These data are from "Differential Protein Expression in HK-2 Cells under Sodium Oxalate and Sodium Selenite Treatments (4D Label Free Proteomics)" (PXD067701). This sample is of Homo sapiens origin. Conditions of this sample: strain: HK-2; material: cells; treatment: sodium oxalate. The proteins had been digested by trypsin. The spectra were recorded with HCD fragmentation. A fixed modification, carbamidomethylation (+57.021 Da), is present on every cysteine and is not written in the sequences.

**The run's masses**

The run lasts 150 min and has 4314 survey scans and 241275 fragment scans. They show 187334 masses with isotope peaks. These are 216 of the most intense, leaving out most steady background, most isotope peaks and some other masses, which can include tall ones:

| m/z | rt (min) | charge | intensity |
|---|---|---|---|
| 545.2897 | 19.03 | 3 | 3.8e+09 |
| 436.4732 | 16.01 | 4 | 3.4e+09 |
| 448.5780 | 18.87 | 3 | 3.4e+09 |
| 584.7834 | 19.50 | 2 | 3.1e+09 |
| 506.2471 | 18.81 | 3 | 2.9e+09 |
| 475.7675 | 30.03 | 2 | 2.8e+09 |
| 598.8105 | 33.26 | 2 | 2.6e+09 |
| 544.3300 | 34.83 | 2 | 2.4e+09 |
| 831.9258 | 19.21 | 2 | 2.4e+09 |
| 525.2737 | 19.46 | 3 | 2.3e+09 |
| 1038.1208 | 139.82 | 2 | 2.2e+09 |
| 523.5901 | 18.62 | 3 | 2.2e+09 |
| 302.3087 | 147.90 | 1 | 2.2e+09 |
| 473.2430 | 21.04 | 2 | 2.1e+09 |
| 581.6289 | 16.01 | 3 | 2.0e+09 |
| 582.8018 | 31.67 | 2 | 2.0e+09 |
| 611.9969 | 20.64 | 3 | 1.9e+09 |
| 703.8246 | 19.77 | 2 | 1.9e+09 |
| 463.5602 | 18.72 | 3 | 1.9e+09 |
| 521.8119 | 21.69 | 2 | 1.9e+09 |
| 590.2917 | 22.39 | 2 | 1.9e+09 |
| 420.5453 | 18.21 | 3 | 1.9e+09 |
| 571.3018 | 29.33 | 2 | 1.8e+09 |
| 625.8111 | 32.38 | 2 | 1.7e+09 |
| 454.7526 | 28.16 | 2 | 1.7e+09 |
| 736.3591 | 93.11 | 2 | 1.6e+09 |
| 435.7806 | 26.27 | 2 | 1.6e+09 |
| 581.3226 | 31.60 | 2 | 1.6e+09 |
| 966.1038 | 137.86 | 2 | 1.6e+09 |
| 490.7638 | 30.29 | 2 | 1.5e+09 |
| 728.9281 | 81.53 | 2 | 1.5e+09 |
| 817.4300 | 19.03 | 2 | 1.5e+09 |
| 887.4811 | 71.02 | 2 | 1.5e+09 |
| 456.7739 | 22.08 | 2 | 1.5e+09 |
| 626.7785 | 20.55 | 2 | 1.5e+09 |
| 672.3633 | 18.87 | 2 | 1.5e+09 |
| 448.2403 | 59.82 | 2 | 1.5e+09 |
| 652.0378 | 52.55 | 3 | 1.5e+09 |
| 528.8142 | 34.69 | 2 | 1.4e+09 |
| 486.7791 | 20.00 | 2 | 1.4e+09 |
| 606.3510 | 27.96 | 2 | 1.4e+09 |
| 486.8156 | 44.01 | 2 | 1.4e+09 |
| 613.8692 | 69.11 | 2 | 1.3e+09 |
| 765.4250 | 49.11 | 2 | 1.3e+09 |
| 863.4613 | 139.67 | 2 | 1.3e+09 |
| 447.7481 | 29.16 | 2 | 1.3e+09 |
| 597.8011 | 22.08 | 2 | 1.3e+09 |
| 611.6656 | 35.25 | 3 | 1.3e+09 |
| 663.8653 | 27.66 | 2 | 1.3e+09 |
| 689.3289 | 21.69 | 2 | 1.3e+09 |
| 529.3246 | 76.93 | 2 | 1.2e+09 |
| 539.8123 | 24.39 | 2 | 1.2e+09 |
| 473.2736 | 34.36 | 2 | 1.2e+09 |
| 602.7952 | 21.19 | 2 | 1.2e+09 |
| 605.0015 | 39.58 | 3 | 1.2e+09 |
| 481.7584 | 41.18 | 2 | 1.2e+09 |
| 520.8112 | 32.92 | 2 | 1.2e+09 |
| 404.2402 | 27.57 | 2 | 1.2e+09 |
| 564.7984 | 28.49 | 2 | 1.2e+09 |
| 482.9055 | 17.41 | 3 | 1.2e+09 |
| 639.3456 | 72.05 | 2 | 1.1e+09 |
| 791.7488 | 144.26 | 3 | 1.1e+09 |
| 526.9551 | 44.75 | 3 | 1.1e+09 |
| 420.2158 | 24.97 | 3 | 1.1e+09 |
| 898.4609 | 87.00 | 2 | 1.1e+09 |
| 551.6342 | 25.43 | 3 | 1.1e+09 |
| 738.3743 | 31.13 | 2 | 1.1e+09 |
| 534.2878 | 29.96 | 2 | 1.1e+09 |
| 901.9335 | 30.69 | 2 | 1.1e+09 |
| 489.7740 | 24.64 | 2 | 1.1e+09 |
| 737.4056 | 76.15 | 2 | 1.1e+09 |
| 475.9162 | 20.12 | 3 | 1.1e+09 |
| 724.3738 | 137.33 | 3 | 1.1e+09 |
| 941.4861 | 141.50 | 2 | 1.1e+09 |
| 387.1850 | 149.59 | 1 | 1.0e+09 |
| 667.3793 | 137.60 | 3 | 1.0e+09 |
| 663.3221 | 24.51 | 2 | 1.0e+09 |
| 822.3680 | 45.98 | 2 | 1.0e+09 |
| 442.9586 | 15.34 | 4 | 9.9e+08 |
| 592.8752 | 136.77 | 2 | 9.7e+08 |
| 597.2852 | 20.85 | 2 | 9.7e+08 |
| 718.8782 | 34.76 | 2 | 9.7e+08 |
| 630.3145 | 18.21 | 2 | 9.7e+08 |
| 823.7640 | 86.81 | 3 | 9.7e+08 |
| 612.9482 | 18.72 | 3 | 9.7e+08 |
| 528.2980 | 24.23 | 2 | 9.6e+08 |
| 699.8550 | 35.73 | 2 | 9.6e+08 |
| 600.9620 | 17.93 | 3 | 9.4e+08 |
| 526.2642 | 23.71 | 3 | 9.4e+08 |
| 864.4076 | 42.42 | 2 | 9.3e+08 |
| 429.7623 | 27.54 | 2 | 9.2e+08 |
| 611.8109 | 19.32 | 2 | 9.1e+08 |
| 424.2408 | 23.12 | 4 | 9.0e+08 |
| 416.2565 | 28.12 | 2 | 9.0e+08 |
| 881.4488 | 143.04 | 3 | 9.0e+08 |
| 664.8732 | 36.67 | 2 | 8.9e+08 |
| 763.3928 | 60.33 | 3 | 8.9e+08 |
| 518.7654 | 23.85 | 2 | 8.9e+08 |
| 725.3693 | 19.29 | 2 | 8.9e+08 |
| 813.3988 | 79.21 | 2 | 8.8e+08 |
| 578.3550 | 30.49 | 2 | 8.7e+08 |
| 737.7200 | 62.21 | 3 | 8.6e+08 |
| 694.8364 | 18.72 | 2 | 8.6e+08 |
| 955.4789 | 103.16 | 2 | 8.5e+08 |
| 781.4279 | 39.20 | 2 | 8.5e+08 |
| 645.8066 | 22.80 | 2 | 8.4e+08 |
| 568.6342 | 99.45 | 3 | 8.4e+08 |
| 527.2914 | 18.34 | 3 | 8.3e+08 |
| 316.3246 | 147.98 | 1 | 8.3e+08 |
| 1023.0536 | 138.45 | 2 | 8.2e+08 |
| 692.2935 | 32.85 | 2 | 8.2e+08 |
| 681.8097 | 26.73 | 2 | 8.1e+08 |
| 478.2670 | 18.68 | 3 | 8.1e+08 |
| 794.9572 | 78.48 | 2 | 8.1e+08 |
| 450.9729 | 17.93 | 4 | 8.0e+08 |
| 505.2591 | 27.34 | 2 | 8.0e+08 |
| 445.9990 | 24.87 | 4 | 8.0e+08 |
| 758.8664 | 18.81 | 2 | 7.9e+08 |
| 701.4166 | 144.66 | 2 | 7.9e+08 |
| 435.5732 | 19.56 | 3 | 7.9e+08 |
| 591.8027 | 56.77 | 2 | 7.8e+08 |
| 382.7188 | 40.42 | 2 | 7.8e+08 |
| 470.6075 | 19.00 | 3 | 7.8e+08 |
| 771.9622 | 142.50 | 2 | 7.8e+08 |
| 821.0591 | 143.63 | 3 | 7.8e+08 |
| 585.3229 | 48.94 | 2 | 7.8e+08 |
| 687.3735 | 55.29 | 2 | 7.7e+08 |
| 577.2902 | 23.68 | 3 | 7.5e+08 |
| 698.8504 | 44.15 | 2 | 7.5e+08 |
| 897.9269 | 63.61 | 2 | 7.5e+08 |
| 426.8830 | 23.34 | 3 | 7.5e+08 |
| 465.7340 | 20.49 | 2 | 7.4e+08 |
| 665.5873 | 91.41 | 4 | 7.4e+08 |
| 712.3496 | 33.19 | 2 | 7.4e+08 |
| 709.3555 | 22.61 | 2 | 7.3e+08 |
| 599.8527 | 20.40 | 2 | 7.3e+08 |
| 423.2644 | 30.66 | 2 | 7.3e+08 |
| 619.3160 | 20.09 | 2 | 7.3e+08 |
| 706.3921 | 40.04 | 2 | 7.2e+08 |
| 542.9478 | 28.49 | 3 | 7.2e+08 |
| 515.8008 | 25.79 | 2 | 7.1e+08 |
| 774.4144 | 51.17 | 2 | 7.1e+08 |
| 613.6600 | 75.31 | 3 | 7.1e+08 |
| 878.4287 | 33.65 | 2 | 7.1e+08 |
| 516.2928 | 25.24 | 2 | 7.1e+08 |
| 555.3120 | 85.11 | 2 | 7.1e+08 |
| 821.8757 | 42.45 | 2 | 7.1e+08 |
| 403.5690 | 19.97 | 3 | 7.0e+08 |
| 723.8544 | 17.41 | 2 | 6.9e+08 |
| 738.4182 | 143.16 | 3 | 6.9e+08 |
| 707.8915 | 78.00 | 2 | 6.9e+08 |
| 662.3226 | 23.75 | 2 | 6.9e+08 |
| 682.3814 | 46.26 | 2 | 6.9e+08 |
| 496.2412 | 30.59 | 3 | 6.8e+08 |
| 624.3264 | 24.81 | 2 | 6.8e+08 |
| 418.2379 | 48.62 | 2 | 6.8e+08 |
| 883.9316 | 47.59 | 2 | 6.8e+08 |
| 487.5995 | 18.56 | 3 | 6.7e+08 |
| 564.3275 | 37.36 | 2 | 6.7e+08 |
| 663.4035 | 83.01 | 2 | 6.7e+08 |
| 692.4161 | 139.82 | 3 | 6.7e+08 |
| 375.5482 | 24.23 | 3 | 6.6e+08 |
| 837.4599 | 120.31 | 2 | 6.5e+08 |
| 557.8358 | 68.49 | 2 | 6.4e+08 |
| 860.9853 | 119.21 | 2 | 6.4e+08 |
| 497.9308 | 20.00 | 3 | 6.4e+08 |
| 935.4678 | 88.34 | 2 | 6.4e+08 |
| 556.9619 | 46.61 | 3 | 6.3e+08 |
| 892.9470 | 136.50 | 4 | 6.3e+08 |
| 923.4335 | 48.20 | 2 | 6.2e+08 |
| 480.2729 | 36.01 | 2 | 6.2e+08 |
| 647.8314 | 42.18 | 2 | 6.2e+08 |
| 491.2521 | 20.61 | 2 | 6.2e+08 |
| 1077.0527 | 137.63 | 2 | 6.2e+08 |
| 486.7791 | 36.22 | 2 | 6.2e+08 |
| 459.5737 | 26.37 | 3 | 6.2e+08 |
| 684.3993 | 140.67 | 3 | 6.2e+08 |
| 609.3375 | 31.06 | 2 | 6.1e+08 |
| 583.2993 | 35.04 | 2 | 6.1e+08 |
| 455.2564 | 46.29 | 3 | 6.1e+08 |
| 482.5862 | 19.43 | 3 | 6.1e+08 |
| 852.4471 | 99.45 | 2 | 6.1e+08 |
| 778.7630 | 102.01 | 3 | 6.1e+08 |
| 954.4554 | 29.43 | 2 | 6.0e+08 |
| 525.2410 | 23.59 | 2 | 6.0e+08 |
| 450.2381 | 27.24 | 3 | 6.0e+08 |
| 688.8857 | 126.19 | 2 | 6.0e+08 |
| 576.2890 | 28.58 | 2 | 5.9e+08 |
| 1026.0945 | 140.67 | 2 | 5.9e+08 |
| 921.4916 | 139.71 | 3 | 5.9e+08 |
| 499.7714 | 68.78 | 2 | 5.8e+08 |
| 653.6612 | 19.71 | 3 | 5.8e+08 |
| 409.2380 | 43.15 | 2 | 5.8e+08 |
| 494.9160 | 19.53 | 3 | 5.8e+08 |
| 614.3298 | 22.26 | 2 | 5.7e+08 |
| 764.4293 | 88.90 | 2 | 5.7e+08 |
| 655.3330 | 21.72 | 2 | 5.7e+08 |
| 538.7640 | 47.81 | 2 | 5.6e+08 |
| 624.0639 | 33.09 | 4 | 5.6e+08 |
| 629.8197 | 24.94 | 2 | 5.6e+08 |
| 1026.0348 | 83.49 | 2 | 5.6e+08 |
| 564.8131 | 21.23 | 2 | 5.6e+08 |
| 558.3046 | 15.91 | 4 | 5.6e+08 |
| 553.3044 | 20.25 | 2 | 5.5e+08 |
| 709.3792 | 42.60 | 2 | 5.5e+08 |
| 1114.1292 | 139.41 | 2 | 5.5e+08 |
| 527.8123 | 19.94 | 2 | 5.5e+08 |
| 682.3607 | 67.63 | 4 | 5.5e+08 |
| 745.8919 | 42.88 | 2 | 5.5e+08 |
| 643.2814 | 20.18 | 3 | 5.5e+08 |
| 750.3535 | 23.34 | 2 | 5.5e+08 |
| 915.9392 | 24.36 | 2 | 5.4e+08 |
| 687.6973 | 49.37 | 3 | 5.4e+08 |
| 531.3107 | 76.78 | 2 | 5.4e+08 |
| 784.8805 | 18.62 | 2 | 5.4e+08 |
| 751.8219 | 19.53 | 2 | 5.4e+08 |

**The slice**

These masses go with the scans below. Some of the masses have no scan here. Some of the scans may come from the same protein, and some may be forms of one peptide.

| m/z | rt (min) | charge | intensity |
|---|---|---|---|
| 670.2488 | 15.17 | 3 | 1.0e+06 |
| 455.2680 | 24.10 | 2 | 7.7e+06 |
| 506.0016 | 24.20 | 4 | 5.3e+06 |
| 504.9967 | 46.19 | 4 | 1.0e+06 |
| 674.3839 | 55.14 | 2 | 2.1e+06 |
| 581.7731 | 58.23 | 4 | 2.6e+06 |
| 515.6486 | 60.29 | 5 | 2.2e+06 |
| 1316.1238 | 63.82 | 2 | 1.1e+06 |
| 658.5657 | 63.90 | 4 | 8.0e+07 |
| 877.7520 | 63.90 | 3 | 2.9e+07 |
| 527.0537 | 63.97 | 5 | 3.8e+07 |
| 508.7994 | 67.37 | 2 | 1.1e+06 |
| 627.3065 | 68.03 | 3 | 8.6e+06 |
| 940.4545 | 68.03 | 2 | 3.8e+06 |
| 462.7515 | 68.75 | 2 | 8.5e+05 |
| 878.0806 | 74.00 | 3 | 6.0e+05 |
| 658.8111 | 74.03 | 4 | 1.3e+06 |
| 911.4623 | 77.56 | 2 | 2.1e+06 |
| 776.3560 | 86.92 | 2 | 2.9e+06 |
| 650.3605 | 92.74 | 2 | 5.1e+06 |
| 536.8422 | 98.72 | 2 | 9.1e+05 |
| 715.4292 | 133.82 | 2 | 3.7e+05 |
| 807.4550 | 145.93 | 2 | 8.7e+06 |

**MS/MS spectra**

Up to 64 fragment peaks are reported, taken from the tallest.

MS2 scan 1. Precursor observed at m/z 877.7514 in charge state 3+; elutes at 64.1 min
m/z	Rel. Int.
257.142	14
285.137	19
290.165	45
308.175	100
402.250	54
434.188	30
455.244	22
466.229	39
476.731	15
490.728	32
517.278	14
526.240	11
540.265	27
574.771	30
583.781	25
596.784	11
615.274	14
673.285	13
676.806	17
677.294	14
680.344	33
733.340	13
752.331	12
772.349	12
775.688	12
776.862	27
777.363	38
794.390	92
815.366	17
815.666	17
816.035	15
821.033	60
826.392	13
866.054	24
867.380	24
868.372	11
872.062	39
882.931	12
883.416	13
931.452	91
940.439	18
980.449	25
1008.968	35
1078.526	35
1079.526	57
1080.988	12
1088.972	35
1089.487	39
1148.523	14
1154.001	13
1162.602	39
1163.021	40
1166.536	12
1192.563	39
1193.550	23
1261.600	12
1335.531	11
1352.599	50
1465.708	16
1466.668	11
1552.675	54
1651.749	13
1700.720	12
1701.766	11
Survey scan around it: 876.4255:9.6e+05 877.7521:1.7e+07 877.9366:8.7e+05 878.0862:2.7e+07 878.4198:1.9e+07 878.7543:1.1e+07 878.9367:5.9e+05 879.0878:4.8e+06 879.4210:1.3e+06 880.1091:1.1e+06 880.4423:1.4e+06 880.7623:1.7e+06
Possible sequences:
1. GIHFCHDLVSLCNFHNYDNLR (near certain, 99%)
Protein: Glutaminase kidney isoform, mitochondrial (GLS, O94925)
Peak assignments:
| m/z | ion |
|---|---|
| 257.142 | int(HF-CO) |
| 285.137 | int(HF) |
| 290.165 | b_3-H2O |
| 308.175 | b_3 |
| 402.250 | y_3 |
| 434.188 | b_7^2 |
| 455.244 | b_4 |
| 466.229 | y_7^2 |
| 490.728 | b_8^2 |
| 517.278 | y_4 |
| 540.265 | b_9^2 |
| 574.771 | b_10-H2O^2 |
| 583.781 | b_10^2 |
| 596.784 | y_9^2 |
| 615.274 | b_5 |
| 676.806 | y_10^2 |
| 680.344 | y_5 |
| 733.340 | y_11^2 |
| 752.331 | b_6 |
| 776.862 | y_12^2 |
| 777.363 | b_13^2 |
| 794.390 | y_6 |
| 826.392 | y_13^2 |
| 867.380 | b_7 |
| 872.062 | p-NH3^3 |
| 882.931 | y_14^2 |
| 931.452 | y_7 |
| 940.439 | y_15^2 |
| 980.449 | b_8 |
| 1008.968 | y_16^2 |
| 1078.526 | y_8 |
| 1079.526 | b_9 |
| 1088.972 | y_17^2 |
| 1148.523 | b_10-H2O |
| 1154.001 | y_18-NH3^2 |
| 1166.536 | b_10 |
| 1192.563 | y_9 |
| 1261.600 | b_11-H2O |
| 1352.599 | y_10 |
| 1465.708 | y_11 |
| 1552.675 | y_12 |
| 1651.749 | y_13 |

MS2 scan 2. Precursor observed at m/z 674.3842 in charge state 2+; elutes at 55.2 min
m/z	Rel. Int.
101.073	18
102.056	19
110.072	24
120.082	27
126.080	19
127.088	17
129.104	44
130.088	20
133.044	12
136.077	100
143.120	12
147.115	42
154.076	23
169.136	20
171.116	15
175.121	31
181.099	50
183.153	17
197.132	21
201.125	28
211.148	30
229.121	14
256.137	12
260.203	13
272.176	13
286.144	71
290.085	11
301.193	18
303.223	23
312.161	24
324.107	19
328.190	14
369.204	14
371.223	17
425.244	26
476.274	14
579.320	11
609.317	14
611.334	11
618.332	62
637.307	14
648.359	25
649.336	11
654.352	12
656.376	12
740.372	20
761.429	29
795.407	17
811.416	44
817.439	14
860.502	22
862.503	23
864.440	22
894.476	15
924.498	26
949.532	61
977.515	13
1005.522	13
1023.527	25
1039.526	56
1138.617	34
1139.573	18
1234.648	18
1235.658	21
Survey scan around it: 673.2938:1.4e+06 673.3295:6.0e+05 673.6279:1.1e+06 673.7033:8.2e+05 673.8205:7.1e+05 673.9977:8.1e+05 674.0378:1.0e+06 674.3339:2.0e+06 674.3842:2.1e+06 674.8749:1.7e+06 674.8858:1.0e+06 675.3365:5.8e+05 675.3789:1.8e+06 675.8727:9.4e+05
Possible sequences:
1. IGDLSTLTASEIK (near certain, 99%)
Protein: Telomere-associated protein RIF1 (RIF1, Q5UIP0)
Peak assignments:
| m/z | ion |
|---|---|
| 102.056 | immonium E |
| 129.104 | y_1-H2O |
| 130.088 | y_1-NH3 |
| 143.120 | a_2 |
| 147.115 | y_1 |
| 171.116 | b_2 |
| 260.203 | y_2 |
| 286.144 | b_3 |
| 371.223 | y_3-H2O |
| 476.274 | y_4 |
| 609.317 | y_12-NH3^2 |
| 648.359 | y_6 |
| 761.429 | y_7 |
| 862.503 | y_8 |
| 949.532 | y_9 |
| 1234.648 | y_12 |
| 1235.658 | y_12 13C |

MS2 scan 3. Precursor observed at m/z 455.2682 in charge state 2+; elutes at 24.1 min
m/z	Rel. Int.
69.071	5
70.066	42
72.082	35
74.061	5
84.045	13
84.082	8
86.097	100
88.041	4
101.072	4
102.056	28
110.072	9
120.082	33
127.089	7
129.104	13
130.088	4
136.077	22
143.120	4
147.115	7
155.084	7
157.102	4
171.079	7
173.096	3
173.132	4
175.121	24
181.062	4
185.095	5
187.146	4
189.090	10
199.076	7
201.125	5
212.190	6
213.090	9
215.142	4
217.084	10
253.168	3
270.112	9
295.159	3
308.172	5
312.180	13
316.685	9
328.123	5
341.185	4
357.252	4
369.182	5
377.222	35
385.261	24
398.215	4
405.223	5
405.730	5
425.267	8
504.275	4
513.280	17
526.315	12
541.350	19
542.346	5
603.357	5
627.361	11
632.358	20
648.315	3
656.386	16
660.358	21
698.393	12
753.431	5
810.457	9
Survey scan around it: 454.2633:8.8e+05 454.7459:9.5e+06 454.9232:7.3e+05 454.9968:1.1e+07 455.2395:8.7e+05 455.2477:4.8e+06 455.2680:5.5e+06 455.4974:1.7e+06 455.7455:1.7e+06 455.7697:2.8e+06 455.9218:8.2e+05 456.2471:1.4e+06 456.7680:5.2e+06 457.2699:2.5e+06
Possible sequences:
1. VGPDGVPLR (very likely, 95%)
Protein: Glutathione peroxidase 1 (GPX1, P07203)
Peak assignments:
| m/z | ion |
|---|---|
| 70.066 | immonium P |
| 72.082 | immonium V |
| 86.097 | immonium L/I |
| 88.041 | immonium D |
| 127.089 | int(GP-CO) |
| 129.104 | a_2 |
| 155.084 | int(GP) |
| 157.102 | b_2 |
| 175.121 | y_1 |
| 185.095 | int(PD-CO) |
| 213.090 | int(PD) |
| 270.112 | int(GPD) |
| 341.185 | a_4 |
| 369.182 | b_4 |
| 377.222 | y_7^2 |
| 385.261 | y_3 |
| 405.730 | y_8^2 |
| 541.350 | y_5 |
| 656.386 | y_6 |
| 753.431 | y_7 |
| 810.457 | y_8 |

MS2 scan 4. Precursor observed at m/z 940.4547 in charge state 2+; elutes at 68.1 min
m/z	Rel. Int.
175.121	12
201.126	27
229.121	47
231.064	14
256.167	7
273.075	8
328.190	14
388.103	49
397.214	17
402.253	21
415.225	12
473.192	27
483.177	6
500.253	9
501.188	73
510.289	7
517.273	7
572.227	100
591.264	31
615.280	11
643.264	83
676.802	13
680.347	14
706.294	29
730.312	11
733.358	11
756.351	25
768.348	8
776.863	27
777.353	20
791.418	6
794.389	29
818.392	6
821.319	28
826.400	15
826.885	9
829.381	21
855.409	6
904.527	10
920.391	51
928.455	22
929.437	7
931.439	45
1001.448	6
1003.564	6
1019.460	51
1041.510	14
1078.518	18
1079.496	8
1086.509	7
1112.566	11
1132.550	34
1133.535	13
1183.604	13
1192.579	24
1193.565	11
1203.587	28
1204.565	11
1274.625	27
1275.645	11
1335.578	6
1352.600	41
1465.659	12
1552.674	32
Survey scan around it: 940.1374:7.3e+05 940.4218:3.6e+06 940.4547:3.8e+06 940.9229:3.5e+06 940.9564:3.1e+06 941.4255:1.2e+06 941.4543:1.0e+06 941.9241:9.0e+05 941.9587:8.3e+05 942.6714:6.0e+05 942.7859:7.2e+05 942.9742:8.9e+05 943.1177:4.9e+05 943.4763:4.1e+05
Compared with scan 1, the neutral mass is about 751.34 Da lighter. Recurring here: scan 1's y_6, y_7, y_8, y_9, y_10, y_10^2, y_12^2 and y_13^2. Shifted by that mass: scan 1's b_9 to 328.190 (b_3 here).
Possible sequences:
1. DLVSLCNFHNYDNLR (near certain, 99%)
Protein: Glutaminase kidney isoform, mitochondrial (GLS, O94925)
Peak assignments:
| m/z | ion |
|---|---|
| 175.121 | y_1 |
| 201.126 | a_2 |
| 229.121 | b_2 |
| 328.190 | b_3 |
| 397.214 | b_4-H2O |
| 402.253 | y_3 |
| 415.225 | b_4 |
| 500.253 | y_4-NH3 |
| 510.289 | b_5-H2O |
| 517.273 | y_4 |
| 676.802 | y_10^2 |
| 680.347 | y_5 |
| 733.358 | y_11^2 |
| 768.348 | y_12-NH3^2 |
| 776.863 | y_12^2 |
| 777.353 | y_6-NH3 |
| 794.389 | y_6 |
| 826.400 | y_13^2 |
| 931.439 | y_7 |
| 1078.518 | y_8 |
| 1086.509 | b_9 |
| 1192.579 | y_9 |
| 1335.578 | y_10-NH3 |
| 1352.600 | y_10 |
| 1465.659 | y_11 |

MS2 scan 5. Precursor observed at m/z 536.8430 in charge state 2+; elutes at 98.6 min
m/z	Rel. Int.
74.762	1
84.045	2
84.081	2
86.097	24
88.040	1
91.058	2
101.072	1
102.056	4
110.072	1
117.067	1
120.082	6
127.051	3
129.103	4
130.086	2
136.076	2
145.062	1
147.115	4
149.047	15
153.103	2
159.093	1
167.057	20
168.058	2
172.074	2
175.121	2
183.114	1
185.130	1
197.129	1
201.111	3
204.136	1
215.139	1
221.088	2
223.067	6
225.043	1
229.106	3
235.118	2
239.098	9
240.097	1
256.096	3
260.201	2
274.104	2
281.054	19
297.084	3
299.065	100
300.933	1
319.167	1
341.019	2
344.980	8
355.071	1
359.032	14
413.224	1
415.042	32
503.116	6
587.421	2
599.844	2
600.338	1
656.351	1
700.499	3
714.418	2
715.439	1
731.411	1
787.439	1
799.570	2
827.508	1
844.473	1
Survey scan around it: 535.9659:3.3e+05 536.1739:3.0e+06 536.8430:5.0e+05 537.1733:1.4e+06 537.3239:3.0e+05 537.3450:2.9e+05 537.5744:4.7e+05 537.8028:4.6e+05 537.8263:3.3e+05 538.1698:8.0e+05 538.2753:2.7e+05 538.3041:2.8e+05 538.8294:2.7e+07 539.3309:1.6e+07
Possible sequences:
1. GSEVLTLLLK (very likely, 85%)
Protein: Telomere-associated protein RIF1 (RIF1, Q5UIP0)
Peak assignments:
| m/z | ion |
|---|---|
| 84.045 | immonium E-H2O |
| 84.081 | immonium K-NH3 |
| 86.097 | immonium L/I |
| 102.056 | immonium E |
| 117.067 | a_2 |
| 127.051 | b_2-H2O |
| 129.103 | y_1-H2O |
| 130.086 | y_1-NH3 |
| 145.062 | b_2 |
| 147.115 | y_1 |
| 256.096 | b_3-H2O |
| 260.201 | y_2 |
| 274.104 | b_3 |
| 587.421 | y_5 |
| 700.499 | y_6 |
| 799.570 | y_7 |

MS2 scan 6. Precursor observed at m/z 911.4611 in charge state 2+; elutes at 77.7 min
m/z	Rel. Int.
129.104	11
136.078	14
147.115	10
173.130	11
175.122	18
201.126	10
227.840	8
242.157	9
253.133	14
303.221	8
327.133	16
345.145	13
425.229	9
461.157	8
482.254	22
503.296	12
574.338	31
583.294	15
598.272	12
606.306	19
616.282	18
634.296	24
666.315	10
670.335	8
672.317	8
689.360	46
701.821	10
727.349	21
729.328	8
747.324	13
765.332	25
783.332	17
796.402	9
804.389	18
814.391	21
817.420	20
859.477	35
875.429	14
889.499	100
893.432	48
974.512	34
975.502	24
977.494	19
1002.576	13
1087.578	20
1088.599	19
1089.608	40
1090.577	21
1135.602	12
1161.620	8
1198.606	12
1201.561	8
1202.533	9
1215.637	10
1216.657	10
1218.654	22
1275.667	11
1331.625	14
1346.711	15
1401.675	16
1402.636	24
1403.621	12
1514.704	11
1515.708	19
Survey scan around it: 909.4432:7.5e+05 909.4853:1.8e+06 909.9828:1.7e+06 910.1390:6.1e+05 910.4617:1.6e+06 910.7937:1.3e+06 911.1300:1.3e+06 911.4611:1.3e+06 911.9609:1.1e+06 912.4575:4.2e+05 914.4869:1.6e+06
Possible sequences:
1. ENTMQESLPSGIVNFR (very likely, 90%)
Protein: Telomere-associated protein RIF1 (RIF1, Q5UIP0)
Peak assignments:
| m/z | ion |
|---|---|
| 175.122 | y_1 |
| 327.133 | b_3-H2O |
| 345.145 | b_3 |
| 889.499 | y_8 |
| 1002.576 | y_9 |
| 1089.608 | y_10 |
| 1218.654 | y_11 |
| 1346.711 | y_12 |

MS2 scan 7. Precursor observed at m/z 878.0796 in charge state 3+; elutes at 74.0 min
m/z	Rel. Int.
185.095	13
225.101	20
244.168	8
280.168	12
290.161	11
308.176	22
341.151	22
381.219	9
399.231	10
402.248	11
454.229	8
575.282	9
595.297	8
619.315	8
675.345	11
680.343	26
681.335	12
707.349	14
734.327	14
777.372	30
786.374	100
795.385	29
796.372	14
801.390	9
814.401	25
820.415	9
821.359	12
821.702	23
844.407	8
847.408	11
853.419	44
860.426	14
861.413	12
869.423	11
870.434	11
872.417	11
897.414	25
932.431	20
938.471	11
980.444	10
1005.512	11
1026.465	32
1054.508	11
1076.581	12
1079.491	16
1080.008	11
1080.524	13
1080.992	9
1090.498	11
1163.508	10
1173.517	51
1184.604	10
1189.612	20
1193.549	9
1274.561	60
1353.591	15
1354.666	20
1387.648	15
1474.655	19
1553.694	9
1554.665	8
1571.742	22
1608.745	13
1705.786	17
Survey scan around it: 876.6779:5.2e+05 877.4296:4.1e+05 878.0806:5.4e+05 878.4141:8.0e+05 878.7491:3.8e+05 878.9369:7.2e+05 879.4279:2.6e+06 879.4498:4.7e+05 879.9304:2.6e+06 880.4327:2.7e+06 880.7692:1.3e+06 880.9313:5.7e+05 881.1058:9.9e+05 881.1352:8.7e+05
Relative to scan 1, this peptide measures about 0.98 Da heavier. The peaks in common include scan 1's b_3, b_8, b_13^2, y_3 and y_5. Moved by the same mass: that scan's y_6 to 795.385, y_7 to 932.431, y_9 to 1193.549, y_10 to 1353.591.
Possible sequences:
1. GIHFCHDLVSLCNFHN(deam)YDNLR (very likely, 85%)
Protein: Glutaminase kidney isoform, mitochondrial (GLS, O94925)
Peak assignments:
| m/z | ion |
|---|---|
| 290.161 | b_3-H2O |
| 308.176 | b_3 |
| 402.248 | y_3 |
| 680.343 | y_5 |
| 734.327 | b_6-H2O |
| 777.372 | b_13^2 |
| 795.385 | y_6 |
| 932.431 | y_7 |
| 980.444 | b_8 |
| 1079.491 | b_9 |
| 1080.992 | y_17-NH3^2 |
| 1193.549 | y_9 |
| 1353.591 | y_10 |
| 1553.694 | b_13 |

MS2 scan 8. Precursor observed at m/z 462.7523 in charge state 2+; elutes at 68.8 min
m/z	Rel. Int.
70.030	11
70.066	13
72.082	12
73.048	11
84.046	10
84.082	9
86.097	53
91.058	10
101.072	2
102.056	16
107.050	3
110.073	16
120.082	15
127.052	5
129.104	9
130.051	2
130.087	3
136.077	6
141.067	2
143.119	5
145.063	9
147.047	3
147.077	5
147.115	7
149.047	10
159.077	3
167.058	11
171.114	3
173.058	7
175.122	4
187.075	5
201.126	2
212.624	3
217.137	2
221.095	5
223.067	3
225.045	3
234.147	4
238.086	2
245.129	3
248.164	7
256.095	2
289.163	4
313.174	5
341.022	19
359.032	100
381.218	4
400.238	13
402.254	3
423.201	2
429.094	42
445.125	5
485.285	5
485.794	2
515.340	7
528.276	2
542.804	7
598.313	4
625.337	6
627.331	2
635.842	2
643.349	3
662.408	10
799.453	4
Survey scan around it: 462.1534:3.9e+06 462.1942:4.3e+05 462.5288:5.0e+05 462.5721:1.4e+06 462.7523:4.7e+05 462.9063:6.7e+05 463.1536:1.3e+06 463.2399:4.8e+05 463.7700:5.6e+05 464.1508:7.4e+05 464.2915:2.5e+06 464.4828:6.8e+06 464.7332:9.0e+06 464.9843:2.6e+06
Possible sequences:
1. EGLPFFSK (likely, 80%)
Protein: Calcium-independent phospholipase A2-gamma (PNPLA8, Q9NP80), if the peptide is right
Peak assignments:
| m/z | ion |
|---|---|
| 70.066 | immonium P |
| 84.046 | immonium E-H2O |
| 84.082 | immonium K-NH3 |
| 86.097 | immonium L/I |
| 102.056 | a_1 |
| 120.082 | immonium F |
| 129.104 | y_1-H2O |
| 130.087 | y_1-NH3 |
| 147.115 | y_1 |
| 159.077 | a_2 |
| 187.075 | b_2 |
| 234.147 | y_2 |
| 313.174 | y_5^2 |
| 381.218 | y_3 |
| 528.276 | y_4 |
| 625.337 | y_5 |

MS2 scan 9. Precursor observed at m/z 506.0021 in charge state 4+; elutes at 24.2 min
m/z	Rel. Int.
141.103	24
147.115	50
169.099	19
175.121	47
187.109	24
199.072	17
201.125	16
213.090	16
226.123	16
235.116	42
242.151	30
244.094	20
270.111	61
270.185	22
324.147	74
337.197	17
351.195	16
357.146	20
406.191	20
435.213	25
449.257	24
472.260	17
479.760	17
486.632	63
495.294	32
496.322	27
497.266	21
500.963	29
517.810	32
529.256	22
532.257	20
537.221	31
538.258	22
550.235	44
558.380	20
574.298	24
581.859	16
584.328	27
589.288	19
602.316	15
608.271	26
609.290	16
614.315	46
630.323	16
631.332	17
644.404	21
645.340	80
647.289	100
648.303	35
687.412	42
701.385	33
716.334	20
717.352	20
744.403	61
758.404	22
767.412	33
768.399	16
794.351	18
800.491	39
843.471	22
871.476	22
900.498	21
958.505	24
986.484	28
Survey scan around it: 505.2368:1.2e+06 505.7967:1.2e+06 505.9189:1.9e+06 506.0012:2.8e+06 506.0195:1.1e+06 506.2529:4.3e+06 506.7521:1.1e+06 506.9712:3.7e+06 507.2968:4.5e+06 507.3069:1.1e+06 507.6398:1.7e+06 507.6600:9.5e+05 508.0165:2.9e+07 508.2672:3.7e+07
Possible sequences:
1. IQLEHHISPGDFPDCQK (near certain, 99%)
Protein: EH domain-containing protein 2 (EHD2, Q9NZN4)
Peak assignments:
| m/z | ion |
|---|---|
| 147.115 | y_1 |
| 242.151 | b_2 |
| 270.111 | int(PGD) |
| 324.147 | y_5^2 |
| 357.146 | int(SPGD) |
| 435.213 | y_3 |
| 479.760 | b_8^2 |
| 550.235 | y_4 |
| 614.315 | b_11^2 |
| 647.289 | y_5 |
| 758.404 | b_6 |
| 794.351 | y_6 |
| 871.476 | b_7 |
| 958.505 | b_8 |

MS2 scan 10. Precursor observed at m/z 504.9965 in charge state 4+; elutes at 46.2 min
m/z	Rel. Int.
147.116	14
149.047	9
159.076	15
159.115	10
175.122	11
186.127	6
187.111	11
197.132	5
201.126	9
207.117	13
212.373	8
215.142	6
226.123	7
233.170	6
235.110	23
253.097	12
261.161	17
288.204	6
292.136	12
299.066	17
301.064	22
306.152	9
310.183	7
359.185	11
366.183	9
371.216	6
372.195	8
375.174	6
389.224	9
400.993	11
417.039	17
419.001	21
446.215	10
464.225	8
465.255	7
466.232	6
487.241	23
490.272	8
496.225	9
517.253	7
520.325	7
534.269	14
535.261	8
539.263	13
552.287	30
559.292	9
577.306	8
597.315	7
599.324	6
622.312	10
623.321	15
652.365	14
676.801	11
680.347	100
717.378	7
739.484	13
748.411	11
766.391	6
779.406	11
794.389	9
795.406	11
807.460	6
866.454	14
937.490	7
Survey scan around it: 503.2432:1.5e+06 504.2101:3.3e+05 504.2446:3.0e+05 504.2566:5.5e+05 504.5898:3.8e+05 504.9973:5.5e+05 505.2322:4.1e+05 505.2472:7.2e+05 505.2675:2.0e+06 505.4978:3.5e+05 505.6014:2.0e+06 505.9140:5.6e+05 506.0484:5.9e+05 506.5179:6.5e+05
Against scan 4, this peptide measures about 137.06 Da heavier. Recurring here: scan 4's y_1, y_5, y_6 and y_10^2. Moved by the same mass: scan 4's b_2 to 366.183 (b_3 here), b_3 to 465.255 (b_4 here), b_4 to 552.287 (b_5 here).
Possible sequences:
1. HDLVSLCNFHNYDNLR (near certain, 99%)
Protein: Glutaminase kidney isoform, mitochondrial (GLS, O94925)
Peak assignments:
| m/z | ion |
|---|---|
| 175.122 | y_1 |
| 253.097 | b_2 |
| 288.204 | y_2 |
| 366.183 | b_3 |
| 465.255 | b_4 |
| 466.232 | y_7^2 |
| 534.269 | b_5-H2O |
| 552.287 | b_5 |
| 676.801 | y_10^2 |
| 680.347 | y_5 |
| 794.389 | y_6 |

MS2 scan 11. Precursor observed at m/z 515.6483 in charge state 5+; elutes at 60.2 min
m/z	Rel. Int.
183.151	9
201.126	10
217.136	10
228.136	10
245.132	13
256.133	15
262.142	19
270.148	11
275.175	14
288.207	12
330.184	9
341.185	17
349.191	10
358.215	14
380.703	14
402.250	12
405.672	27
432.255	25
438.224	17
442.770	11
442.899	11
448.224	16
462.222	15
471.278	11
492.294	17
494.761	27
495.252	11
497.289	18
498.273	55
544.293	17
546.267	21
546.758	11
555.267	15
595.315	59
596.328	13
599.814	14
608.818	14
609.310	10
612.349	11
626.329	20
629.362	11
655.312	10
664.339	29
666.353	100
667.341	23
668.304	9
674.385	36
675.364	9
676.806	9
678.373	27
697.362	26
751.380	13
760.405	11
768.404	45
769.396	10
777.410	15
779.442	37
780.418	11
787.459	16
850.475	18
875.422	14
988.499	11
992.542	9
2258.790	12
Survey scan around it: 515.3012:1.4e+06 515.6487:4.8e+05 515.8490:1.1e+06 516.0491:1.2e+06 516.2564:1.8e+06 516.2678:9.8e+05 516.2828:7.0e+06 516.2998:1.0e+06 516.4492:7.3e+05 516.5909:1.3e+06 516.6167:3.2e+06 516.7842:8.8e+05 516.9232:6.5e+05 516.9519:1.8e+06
Relative to scan 1, this peptide measures about 57.03 Da lighter. Recurring here: scan 1's y_3 and y_10^2. Moved by the same mass, divided by the ion's charge: scan 1's b_7^2 to 405.672 (b_6^2 here), b_8^2 to 462.222 (b_7^2 here), b_10^2 to 555.267 (b_9^2 here).
Possible sequences:
1. IHFCHDLVSLCNFHNYDNLR (toss-up, 55%)
Protein: Glutaminase kidney isoform, mitochondrial (GLS, O94925), if the peptide is right
Peak assignments:
| m/z | ion |
|---|---|
| 288.207 | y_2 |
| 402.250 | y_3 |
| 405.672 | b_6^2 |
| 462.222 | b_7^2 |
| 546.267 | b_9-H2O^2 |
| 555.267 | b_9^2 |
| 676.806 | y_10^2 |

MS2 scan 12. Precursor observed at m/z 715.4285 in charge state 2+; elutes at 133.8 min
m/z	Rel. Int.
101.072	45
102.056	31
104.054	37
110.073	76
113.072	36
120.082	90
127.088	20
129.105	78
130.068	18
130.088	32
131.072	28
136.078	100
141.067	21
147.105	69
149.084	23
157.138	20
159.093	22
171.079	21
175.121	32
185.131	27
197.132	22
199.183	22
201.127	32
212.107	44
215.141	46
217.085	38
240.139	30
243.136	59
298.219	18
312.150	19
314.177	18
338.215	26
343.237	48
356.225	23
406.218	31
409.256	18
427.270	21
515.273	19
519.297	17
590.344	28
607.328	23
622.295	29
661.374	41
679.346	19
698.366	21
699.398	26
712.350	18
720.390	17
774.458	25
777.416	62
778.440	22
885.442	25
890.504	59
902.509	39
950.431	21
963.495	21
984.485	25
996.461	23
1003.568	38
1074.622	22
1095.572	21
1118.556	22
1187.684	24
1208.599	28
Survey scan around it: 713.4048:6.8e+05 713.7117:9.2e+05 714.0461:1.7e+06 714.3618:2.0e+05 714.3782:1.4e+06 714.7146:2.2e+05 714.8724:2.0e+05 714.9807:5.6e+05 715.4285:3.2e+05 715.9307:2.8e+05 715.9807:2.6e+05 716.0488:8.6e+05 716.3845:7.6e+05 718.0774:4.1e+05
Possible sequences:
1. EILALIGYVDPVK (near certain, 99%)
Protein: Calcium-independent phospholipase A2-gamma (PNPLA8, Q9NP80)
Peak assignments:
| m/z | ion |
|---|---|
| 102.056 | a_1 |
| 130.088 | y_1-NH3 |
| 136.078 | immonium Y |
| 215.141 | a_2 |
| 243.136 | b_2 |
| 343.237 | y_3 |
| 720.390 | y_6 |
| 777.416 | y_7 |
| 890.504 | y_8 |
| 1003.568 | y_9 |
| 1074.622 | y_10 |
| 1187.684 | y_11 |

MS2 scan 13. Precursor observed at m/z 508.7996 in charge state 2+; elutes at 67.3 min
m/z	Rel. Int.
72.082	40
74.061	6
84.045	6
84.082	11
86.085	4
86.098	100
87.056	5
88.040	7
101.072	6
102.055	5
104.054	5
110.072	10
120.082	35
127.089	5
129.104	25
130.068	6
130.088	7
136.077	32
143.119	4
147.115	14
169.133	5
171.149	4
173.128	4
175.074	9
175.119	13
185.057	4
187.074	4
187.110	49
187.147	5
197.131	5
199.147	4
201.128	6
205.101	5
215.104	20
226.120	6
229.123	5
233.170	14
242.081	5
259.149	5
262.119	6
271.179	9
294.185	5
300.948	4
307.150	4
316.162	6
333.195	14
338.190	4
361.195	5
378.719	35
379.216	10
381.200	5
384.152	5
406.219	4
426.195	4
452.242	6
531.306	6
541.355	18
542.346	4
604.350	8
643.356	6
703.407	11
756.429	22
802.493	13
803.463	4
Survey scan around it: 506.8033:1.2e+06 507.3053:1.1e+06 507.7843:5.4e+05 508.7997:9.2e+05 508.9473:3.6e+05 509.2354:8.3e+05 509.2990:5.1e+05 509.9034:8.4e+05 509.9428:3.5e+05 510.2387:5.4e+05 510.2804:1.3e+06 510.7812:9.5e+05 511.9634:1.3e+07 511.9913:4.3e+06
Possible sequences:
1. DVVVSAIWK (near certain, 99%)
Protein: Telomere-associated protein RIF1 (RIF1, Q5UIP0)
Peak assignments:
| m/z | ion |
|---|---|
| 72.082 | immonium V |
| 84.082 | immonium K-NH3 |
| 86.098 | immonium L/I |
| 88.040 | a_1 |
| 129.104 | y_1-H2O |
| 130.088 | y_1-NH3 |
| 147.115 | y_1 |
| 171.149 | int(VV-CO) |
| 187.110 | a_2 |
| 199.147 | int(VV) |
| 215.104 | b_2 |
| 316.162 | y_2-NH3 |
| 333.195 | y_2 |
| 604.350 | y_5 |
| 703.407 | y_6 |
| 802.493 | y_7 |

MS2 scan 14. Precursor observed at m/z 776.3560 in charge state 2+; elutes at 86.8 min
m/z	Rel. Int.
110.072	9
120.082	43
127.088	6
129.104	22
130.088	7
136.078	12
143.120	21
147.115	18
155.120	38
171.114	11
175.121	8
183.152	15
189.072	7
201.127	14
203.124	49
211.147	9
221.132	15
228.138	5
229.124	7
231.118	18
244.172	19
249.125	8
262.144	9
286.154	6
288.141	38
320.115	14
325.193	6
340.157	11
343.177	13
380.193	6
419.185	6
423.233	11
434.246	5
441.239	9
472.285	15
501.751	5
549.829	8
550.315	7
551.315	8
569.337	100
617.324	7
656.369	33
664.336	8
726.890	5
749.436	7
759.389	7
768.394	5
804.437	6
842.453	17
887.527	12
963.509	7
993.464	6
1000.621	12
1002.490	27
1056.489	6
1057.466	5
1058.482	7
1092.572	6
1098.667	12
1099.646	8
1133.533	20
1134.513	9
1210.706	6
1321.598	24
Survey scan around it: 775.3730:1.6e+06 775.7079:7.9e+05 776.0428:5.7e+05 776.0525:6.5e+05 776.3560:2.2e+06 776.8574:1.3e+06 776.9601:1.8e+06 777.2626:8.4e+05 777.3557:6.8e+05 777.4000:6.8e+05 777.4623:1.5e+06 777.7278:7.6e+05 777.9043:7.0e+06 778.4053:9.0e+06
Possible sequences:
1. VMGMMCWSPPLDK (near certain, 99%)
Protein: Glutaminase kidney isoform, mitochondrial (GLS, O94925)
Peak assignments:
| m/z | ion |
|---|---|
| 129.104 | y_1-H2O |
| 130.088 | y_1-NH3 |
| 147.115 | y_1 |
| 183.152 | int(PL-CO) |
| 189.072 | int(MG) |
| 201.127 | int(LD-CO) |
| 203.124 | a_2 |
| 211.147 | int(PL) |
| 229.124 | int(LD) |
| 231.118 | b_2 |
| 262.144 | y_2 |
| 288.141 | b_3 |
| 320.115 | int(MGM) |
| 419.185 | b_4 |
| 423.233 | int(PPLD) |
| 472.285 | y_4 |
| 501.751 | y_8^2 |
| 569.337 | y_5 |
| 656.369 | y_6 |
| 842.453 | y_7 |
| 1002.490 | y_8 |
| 1133.533 | y_9 |
| 1321.598 | y_11 |

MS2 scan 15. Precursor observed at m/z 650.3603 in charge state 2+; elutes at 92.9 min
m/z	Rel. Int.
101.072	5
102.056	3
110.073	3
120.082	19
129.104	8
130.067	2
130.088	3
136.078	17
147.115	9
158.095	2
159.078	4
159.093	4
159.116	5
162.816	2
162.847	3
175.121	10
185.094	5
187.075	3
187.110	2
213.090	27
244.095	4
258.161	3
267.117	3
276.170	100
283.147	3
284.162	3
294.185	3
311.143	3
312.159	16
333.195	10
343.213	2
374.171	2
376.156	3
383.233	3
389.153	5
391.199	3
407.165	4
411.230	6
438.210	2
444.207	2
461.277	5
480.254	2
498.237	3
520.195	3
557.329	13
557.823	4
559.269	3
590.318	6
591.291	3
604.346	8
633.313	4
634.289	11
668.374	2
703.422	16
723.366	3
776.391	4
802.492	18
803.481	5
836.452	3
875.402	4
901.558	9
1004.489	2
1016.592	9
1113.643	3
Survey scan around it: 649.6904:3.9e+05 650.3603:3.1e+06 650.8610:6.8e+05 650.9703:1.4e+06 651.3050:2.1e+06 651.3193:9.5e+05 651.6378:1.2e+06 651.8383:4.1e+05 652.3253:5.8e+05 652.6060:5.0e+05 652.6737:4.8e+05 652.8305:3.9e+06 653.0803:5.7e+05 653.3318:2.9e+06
Against scan 13, this peptide measures about 283.12 Da heavier. Recurring here: that scan's y_1, y_2, y_5, y_6 and y_7.
Possible sequences:
1. DAPDVVVSAIWK (near certain, 99%)
Protein: Telomere-associated protein RIF1 (RIF1, Q5UIP0)
Peak assignments:
| m/z | ion |
|---|---|
| 129.104 | y_1-H2O |
| 130.088 | y_1-NH3 |
| 147.115 | y_1 |
| 159.078 | a_2 |
| 159.093 | immonium W |
| 187.075 | b_2 |
| 312.159 | int(PDV) |
| 333.195 | y_2 |
| 343.213 | y_6-H2O^2 |
| 411.230 | int(PDVV) |
| 557.329 | y_10^2 |
| 604.346 | y_5 |
| 703.422 | y_6 |
| 802.492 | y_7 |
| 901.558 | y_8 |
| 1016.592 | y_9 |
| 1113.643 | y_10 |

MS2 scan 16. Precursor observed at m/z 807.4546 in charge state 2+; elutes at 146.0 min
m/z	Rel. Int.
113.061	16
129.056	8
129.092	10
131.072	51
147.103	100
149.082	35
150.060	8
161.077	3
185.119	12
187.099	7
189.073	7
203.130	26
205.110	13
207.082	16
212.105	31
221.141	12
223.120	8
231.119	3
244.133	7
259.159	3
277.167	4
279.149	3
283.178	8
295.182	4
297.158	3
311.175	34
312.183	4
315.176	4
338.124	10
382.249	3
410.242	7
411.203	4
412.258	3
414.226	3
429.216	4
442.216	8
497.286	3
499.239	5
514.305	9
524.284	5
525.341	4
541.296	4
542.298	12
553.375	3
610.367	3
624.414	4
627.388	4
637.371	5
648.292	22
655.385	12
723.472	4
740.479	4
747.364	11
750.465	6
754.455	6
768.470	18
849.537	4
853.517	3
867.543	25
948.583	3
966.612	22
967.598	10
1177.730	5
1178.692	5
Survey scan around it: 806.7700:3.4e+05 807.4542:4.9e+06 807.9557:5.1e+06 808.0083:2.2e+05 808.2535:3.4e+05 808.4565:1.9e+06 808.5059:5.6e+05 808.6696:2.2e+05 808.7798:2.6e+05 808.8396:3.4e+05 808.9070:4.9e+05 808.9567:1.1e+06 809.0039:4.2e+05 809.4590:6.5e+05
Possible sequences:
1. SGVAGGILLVVPNVMGM (near certain, 99%)
Protein: Glutaminase kidney isoform, mitochondrial (GLS, O94925)
Peak assignments:
| m/z | ion |
|---|---|
| 150.060 | y_1 |
| 189.073 | y_2-H2O |
| 207.082 | y_2 |
| 244.133 | b_3 |
| 297.158 | b_4-H2O |
| 311.175 | int(VPN) |
| 338.124 | y_3 |
| 410.242 | int(VVPN) |
| 411.203 | b_6-H2O |
| 429.216 | b_6 |
| 442.216 | int(PNVM) |
| 499.239 | int(PNVMG) |
| 514.305 | a_7 |
| 524.284 | b_7-H2O |
| 542.298 | b_7 |
| 627.388 | a_8 |
| 637.371 | b_8-H2O |
| 648.292 | y_6 |
| 655.385 | b_8 |
| 740.479 | a_9 |
| 747.364 | y_7 |
| 750.465 | b_9-H2O |
| 768.470 | b_9 |
| 849.537 | b_10-H2O |
| 867.543 | b_10 |
| 966.612 | b_11 |

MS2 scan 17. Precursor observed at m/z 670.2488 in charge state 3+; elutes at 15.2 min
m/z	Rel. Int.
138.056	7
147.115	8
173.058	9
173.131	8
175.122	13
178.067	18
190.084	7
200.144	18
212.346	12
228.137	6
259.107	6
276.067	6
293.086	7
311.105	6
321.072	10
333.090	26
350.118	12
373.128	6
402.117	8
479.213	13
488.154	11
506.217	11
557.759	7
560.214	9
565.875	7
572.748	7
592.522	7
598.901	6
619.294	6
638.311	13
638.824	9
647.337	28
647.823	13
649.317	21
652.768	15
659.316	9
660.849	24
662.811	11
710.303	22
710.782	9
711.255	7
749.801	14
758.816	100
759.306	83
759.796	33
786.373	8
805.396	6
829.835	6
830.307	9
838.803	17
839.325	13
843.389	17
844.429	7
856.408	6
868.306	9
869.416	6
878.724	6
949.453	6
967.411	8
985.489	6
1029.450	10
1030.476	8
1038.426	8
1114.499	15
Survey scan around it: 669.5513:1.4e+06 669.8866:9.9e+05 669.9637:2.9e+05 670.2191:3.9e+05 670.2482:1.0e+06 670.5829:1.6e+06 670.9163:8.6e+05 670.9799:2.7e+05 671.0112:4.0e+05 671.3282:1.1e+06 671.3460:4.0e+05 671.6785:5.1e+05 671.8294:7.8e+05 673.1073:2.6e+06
Possible sequences:
1. GDCCPDCDGEGHGIGSCR (near certain, 99%)
Protein: Isoform 4 of Kielin/chordin-like protein (KCP, Q6ZWJ8-4)
Peak assignments:
| m/z | ion |
|---|---|
| 173.058 | b_2 |
| 175.122 | y_1 |
| 228.137 | int(GIG) |
| 333.090 | b_3 |
| 479.213 | y_4 |
| 506.217 | y_10-H2O^2 |
| 572.748 | y_11^2 |
| 649.317 | y_6 |
| 652.768 | y_12^2 |
| 749.801 | y_14-H2O^2 |
| 758.816 | y_14^2 |
| 786.373 | y_7 |
| 830.307 | y_15-NH3^2 |
| 838.803 | y_15^2 |
| 843.389 | y_8 |
| 1029.450 | y_10 |

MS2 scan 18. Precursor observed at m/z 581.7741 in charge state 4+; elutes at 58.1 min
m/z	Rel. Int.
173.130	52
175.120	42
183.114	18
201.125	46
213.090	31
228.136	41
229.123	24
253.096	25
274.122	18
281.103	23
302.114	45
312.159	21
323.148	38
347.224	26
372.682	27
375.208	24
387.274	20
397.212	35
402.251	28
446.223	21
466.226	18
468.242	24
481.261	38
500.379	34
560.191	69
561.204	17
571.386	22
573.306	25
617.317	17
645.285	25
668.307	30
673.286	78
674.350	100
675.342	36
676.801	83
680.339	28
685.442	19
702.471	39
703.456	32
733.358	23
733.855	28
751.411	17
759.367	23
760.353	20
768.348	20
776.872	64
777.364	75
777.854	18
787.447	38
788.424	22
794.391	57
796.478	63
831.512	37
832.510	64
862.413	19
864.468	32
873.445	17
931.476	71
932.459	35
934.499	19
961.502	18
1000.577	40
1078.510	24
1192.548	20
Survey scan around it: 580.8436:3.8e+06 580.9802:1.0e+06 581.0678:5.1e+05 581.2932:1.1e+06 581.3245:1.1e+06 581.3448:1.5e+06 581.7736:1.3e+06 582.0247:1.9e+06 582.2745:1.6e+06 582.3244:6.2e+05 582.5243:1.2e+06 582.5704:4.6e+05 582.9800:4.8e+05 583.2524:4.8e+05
Relative to scan 10, the neutral mass is about 307.11 Da heavier. The peaks in common include that scan's y_1, y_5, y_6, y_7^2 and y_10^2. Shifted by that mass: that scan's b_3 to 673.286 (b_5 here).
Possible sequences:
1. FCHDLVSLCNFHNYDNLR (near certain, 99%)
Protein: Glutaminase kidney isoform, mitochondrial (GLS, O94925)
Peak assignments:
| m/z | ion |
|---|---|
| 175.120 | y_1 |
| 402.251 | y_3 |
| 466.226 | y_7^2 |
| 560.191 | b_4 |
| 645.285 | a_5 |
| 673.286 | b_5 |
| 676.801 | y_10^2 |
| 680.339 | y_5 |
| 768.348 | y_12-NH3^2 |
| 776.872 | y_12^2 |
| 777.364 | y_6-NH3 |
| 794.391 | y_6 |
| 1078.510 | y_8 |
| 1192.548 | y_9 |

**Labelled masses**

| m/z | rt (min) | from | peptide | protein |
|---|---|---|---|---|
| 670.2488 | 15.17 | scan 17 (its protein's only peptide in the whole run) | GDCCPDCDGEGHGIGSCR | KCP (rests on one peptide) |
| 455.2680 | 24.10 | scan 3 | VGPDGVPLR | GPX1 |
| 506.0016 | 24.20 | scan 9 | IQLEHHISPGDFPDCQK | EHD2 |
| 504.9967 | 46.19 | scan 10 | HDLVSLCNFHNYDNLR | GLS |
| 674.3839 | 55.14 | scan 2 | IGDLSTLTASEIK | RIF1 |
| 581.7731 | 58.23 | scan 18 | FCHDLVSLCNFHNYDNLR | GLS |
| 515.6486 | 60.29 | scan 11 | IHFCHDLVSLCNFHNYDNLR (uncertain) | GLS, if the peptide is right |
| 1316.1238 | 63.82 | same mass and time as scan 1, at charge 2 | GIHFCHDLVSLCNFHNYDNLR | GLS |
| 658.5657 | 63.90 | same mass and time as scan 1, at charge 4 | GIHFCHDLVSLCNFHNYDNLR | GLS |
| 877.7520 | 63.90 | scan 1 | GIHFCHDLVSLCNFHNYDNLR | GLS |
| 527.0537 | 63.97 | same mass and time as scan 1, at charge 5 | GIHFCHDLVSLCNFHNYDNLR | GLS |
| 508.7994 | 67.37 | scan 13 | DVVVSAIWK | RIF1 |
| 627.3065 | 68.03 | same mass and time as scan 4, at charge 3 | DLVSLCNFHNYDNLR | GLS |
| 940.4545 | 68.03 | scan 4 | DLVSLCNFHNYDNLR | GLS |
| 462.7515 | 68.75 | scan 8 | EGLPFFSK (uncertain) | PNPLA8, if the peptide is right |
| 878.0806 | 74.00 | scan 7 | GIHFCHDLVSLCNFHN(deam)YDNLR | GLS |
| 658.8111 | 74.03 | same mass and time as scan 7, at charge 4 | GIHFCHDLVSLCNFHN(deam)YDNLR | GLS |
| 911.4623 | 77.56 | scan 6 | ENTMQESLPSGIVNFR | RIF1 |
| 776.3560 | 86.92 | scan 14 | VMGMMCWSPPLDK | GLS |
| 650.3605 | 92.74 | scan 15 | DAPDVVVSAIWK | RIF1 |
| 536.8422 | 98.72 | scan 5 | GSEVLTLLLK | RIF1 |
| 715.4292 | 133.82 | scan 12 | EILALIGYVDPVK | PNPLA8 |
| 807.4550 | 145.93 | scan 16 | SGVAGGILLVVPNVMGM | GLS |

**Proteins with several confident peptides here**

- Scans 1, 4, 7, 10, 14, 16 and 18: 6 peptides of Glutaminase kidney isoform, mitochondrial (GLS, O94925). These scans cover residues 482-507 and 514-534 of its 669 residues. Scan 11 may belong here too.
- Scans 2, 5, 6, 13 and 15: 5 peptides of Telomere-associated protein RIF1 (RIF1, Q5UIP0). These scans cover residues 492-503, 523-532, 1820-1835 and 2330-2342 of its 2472 residues.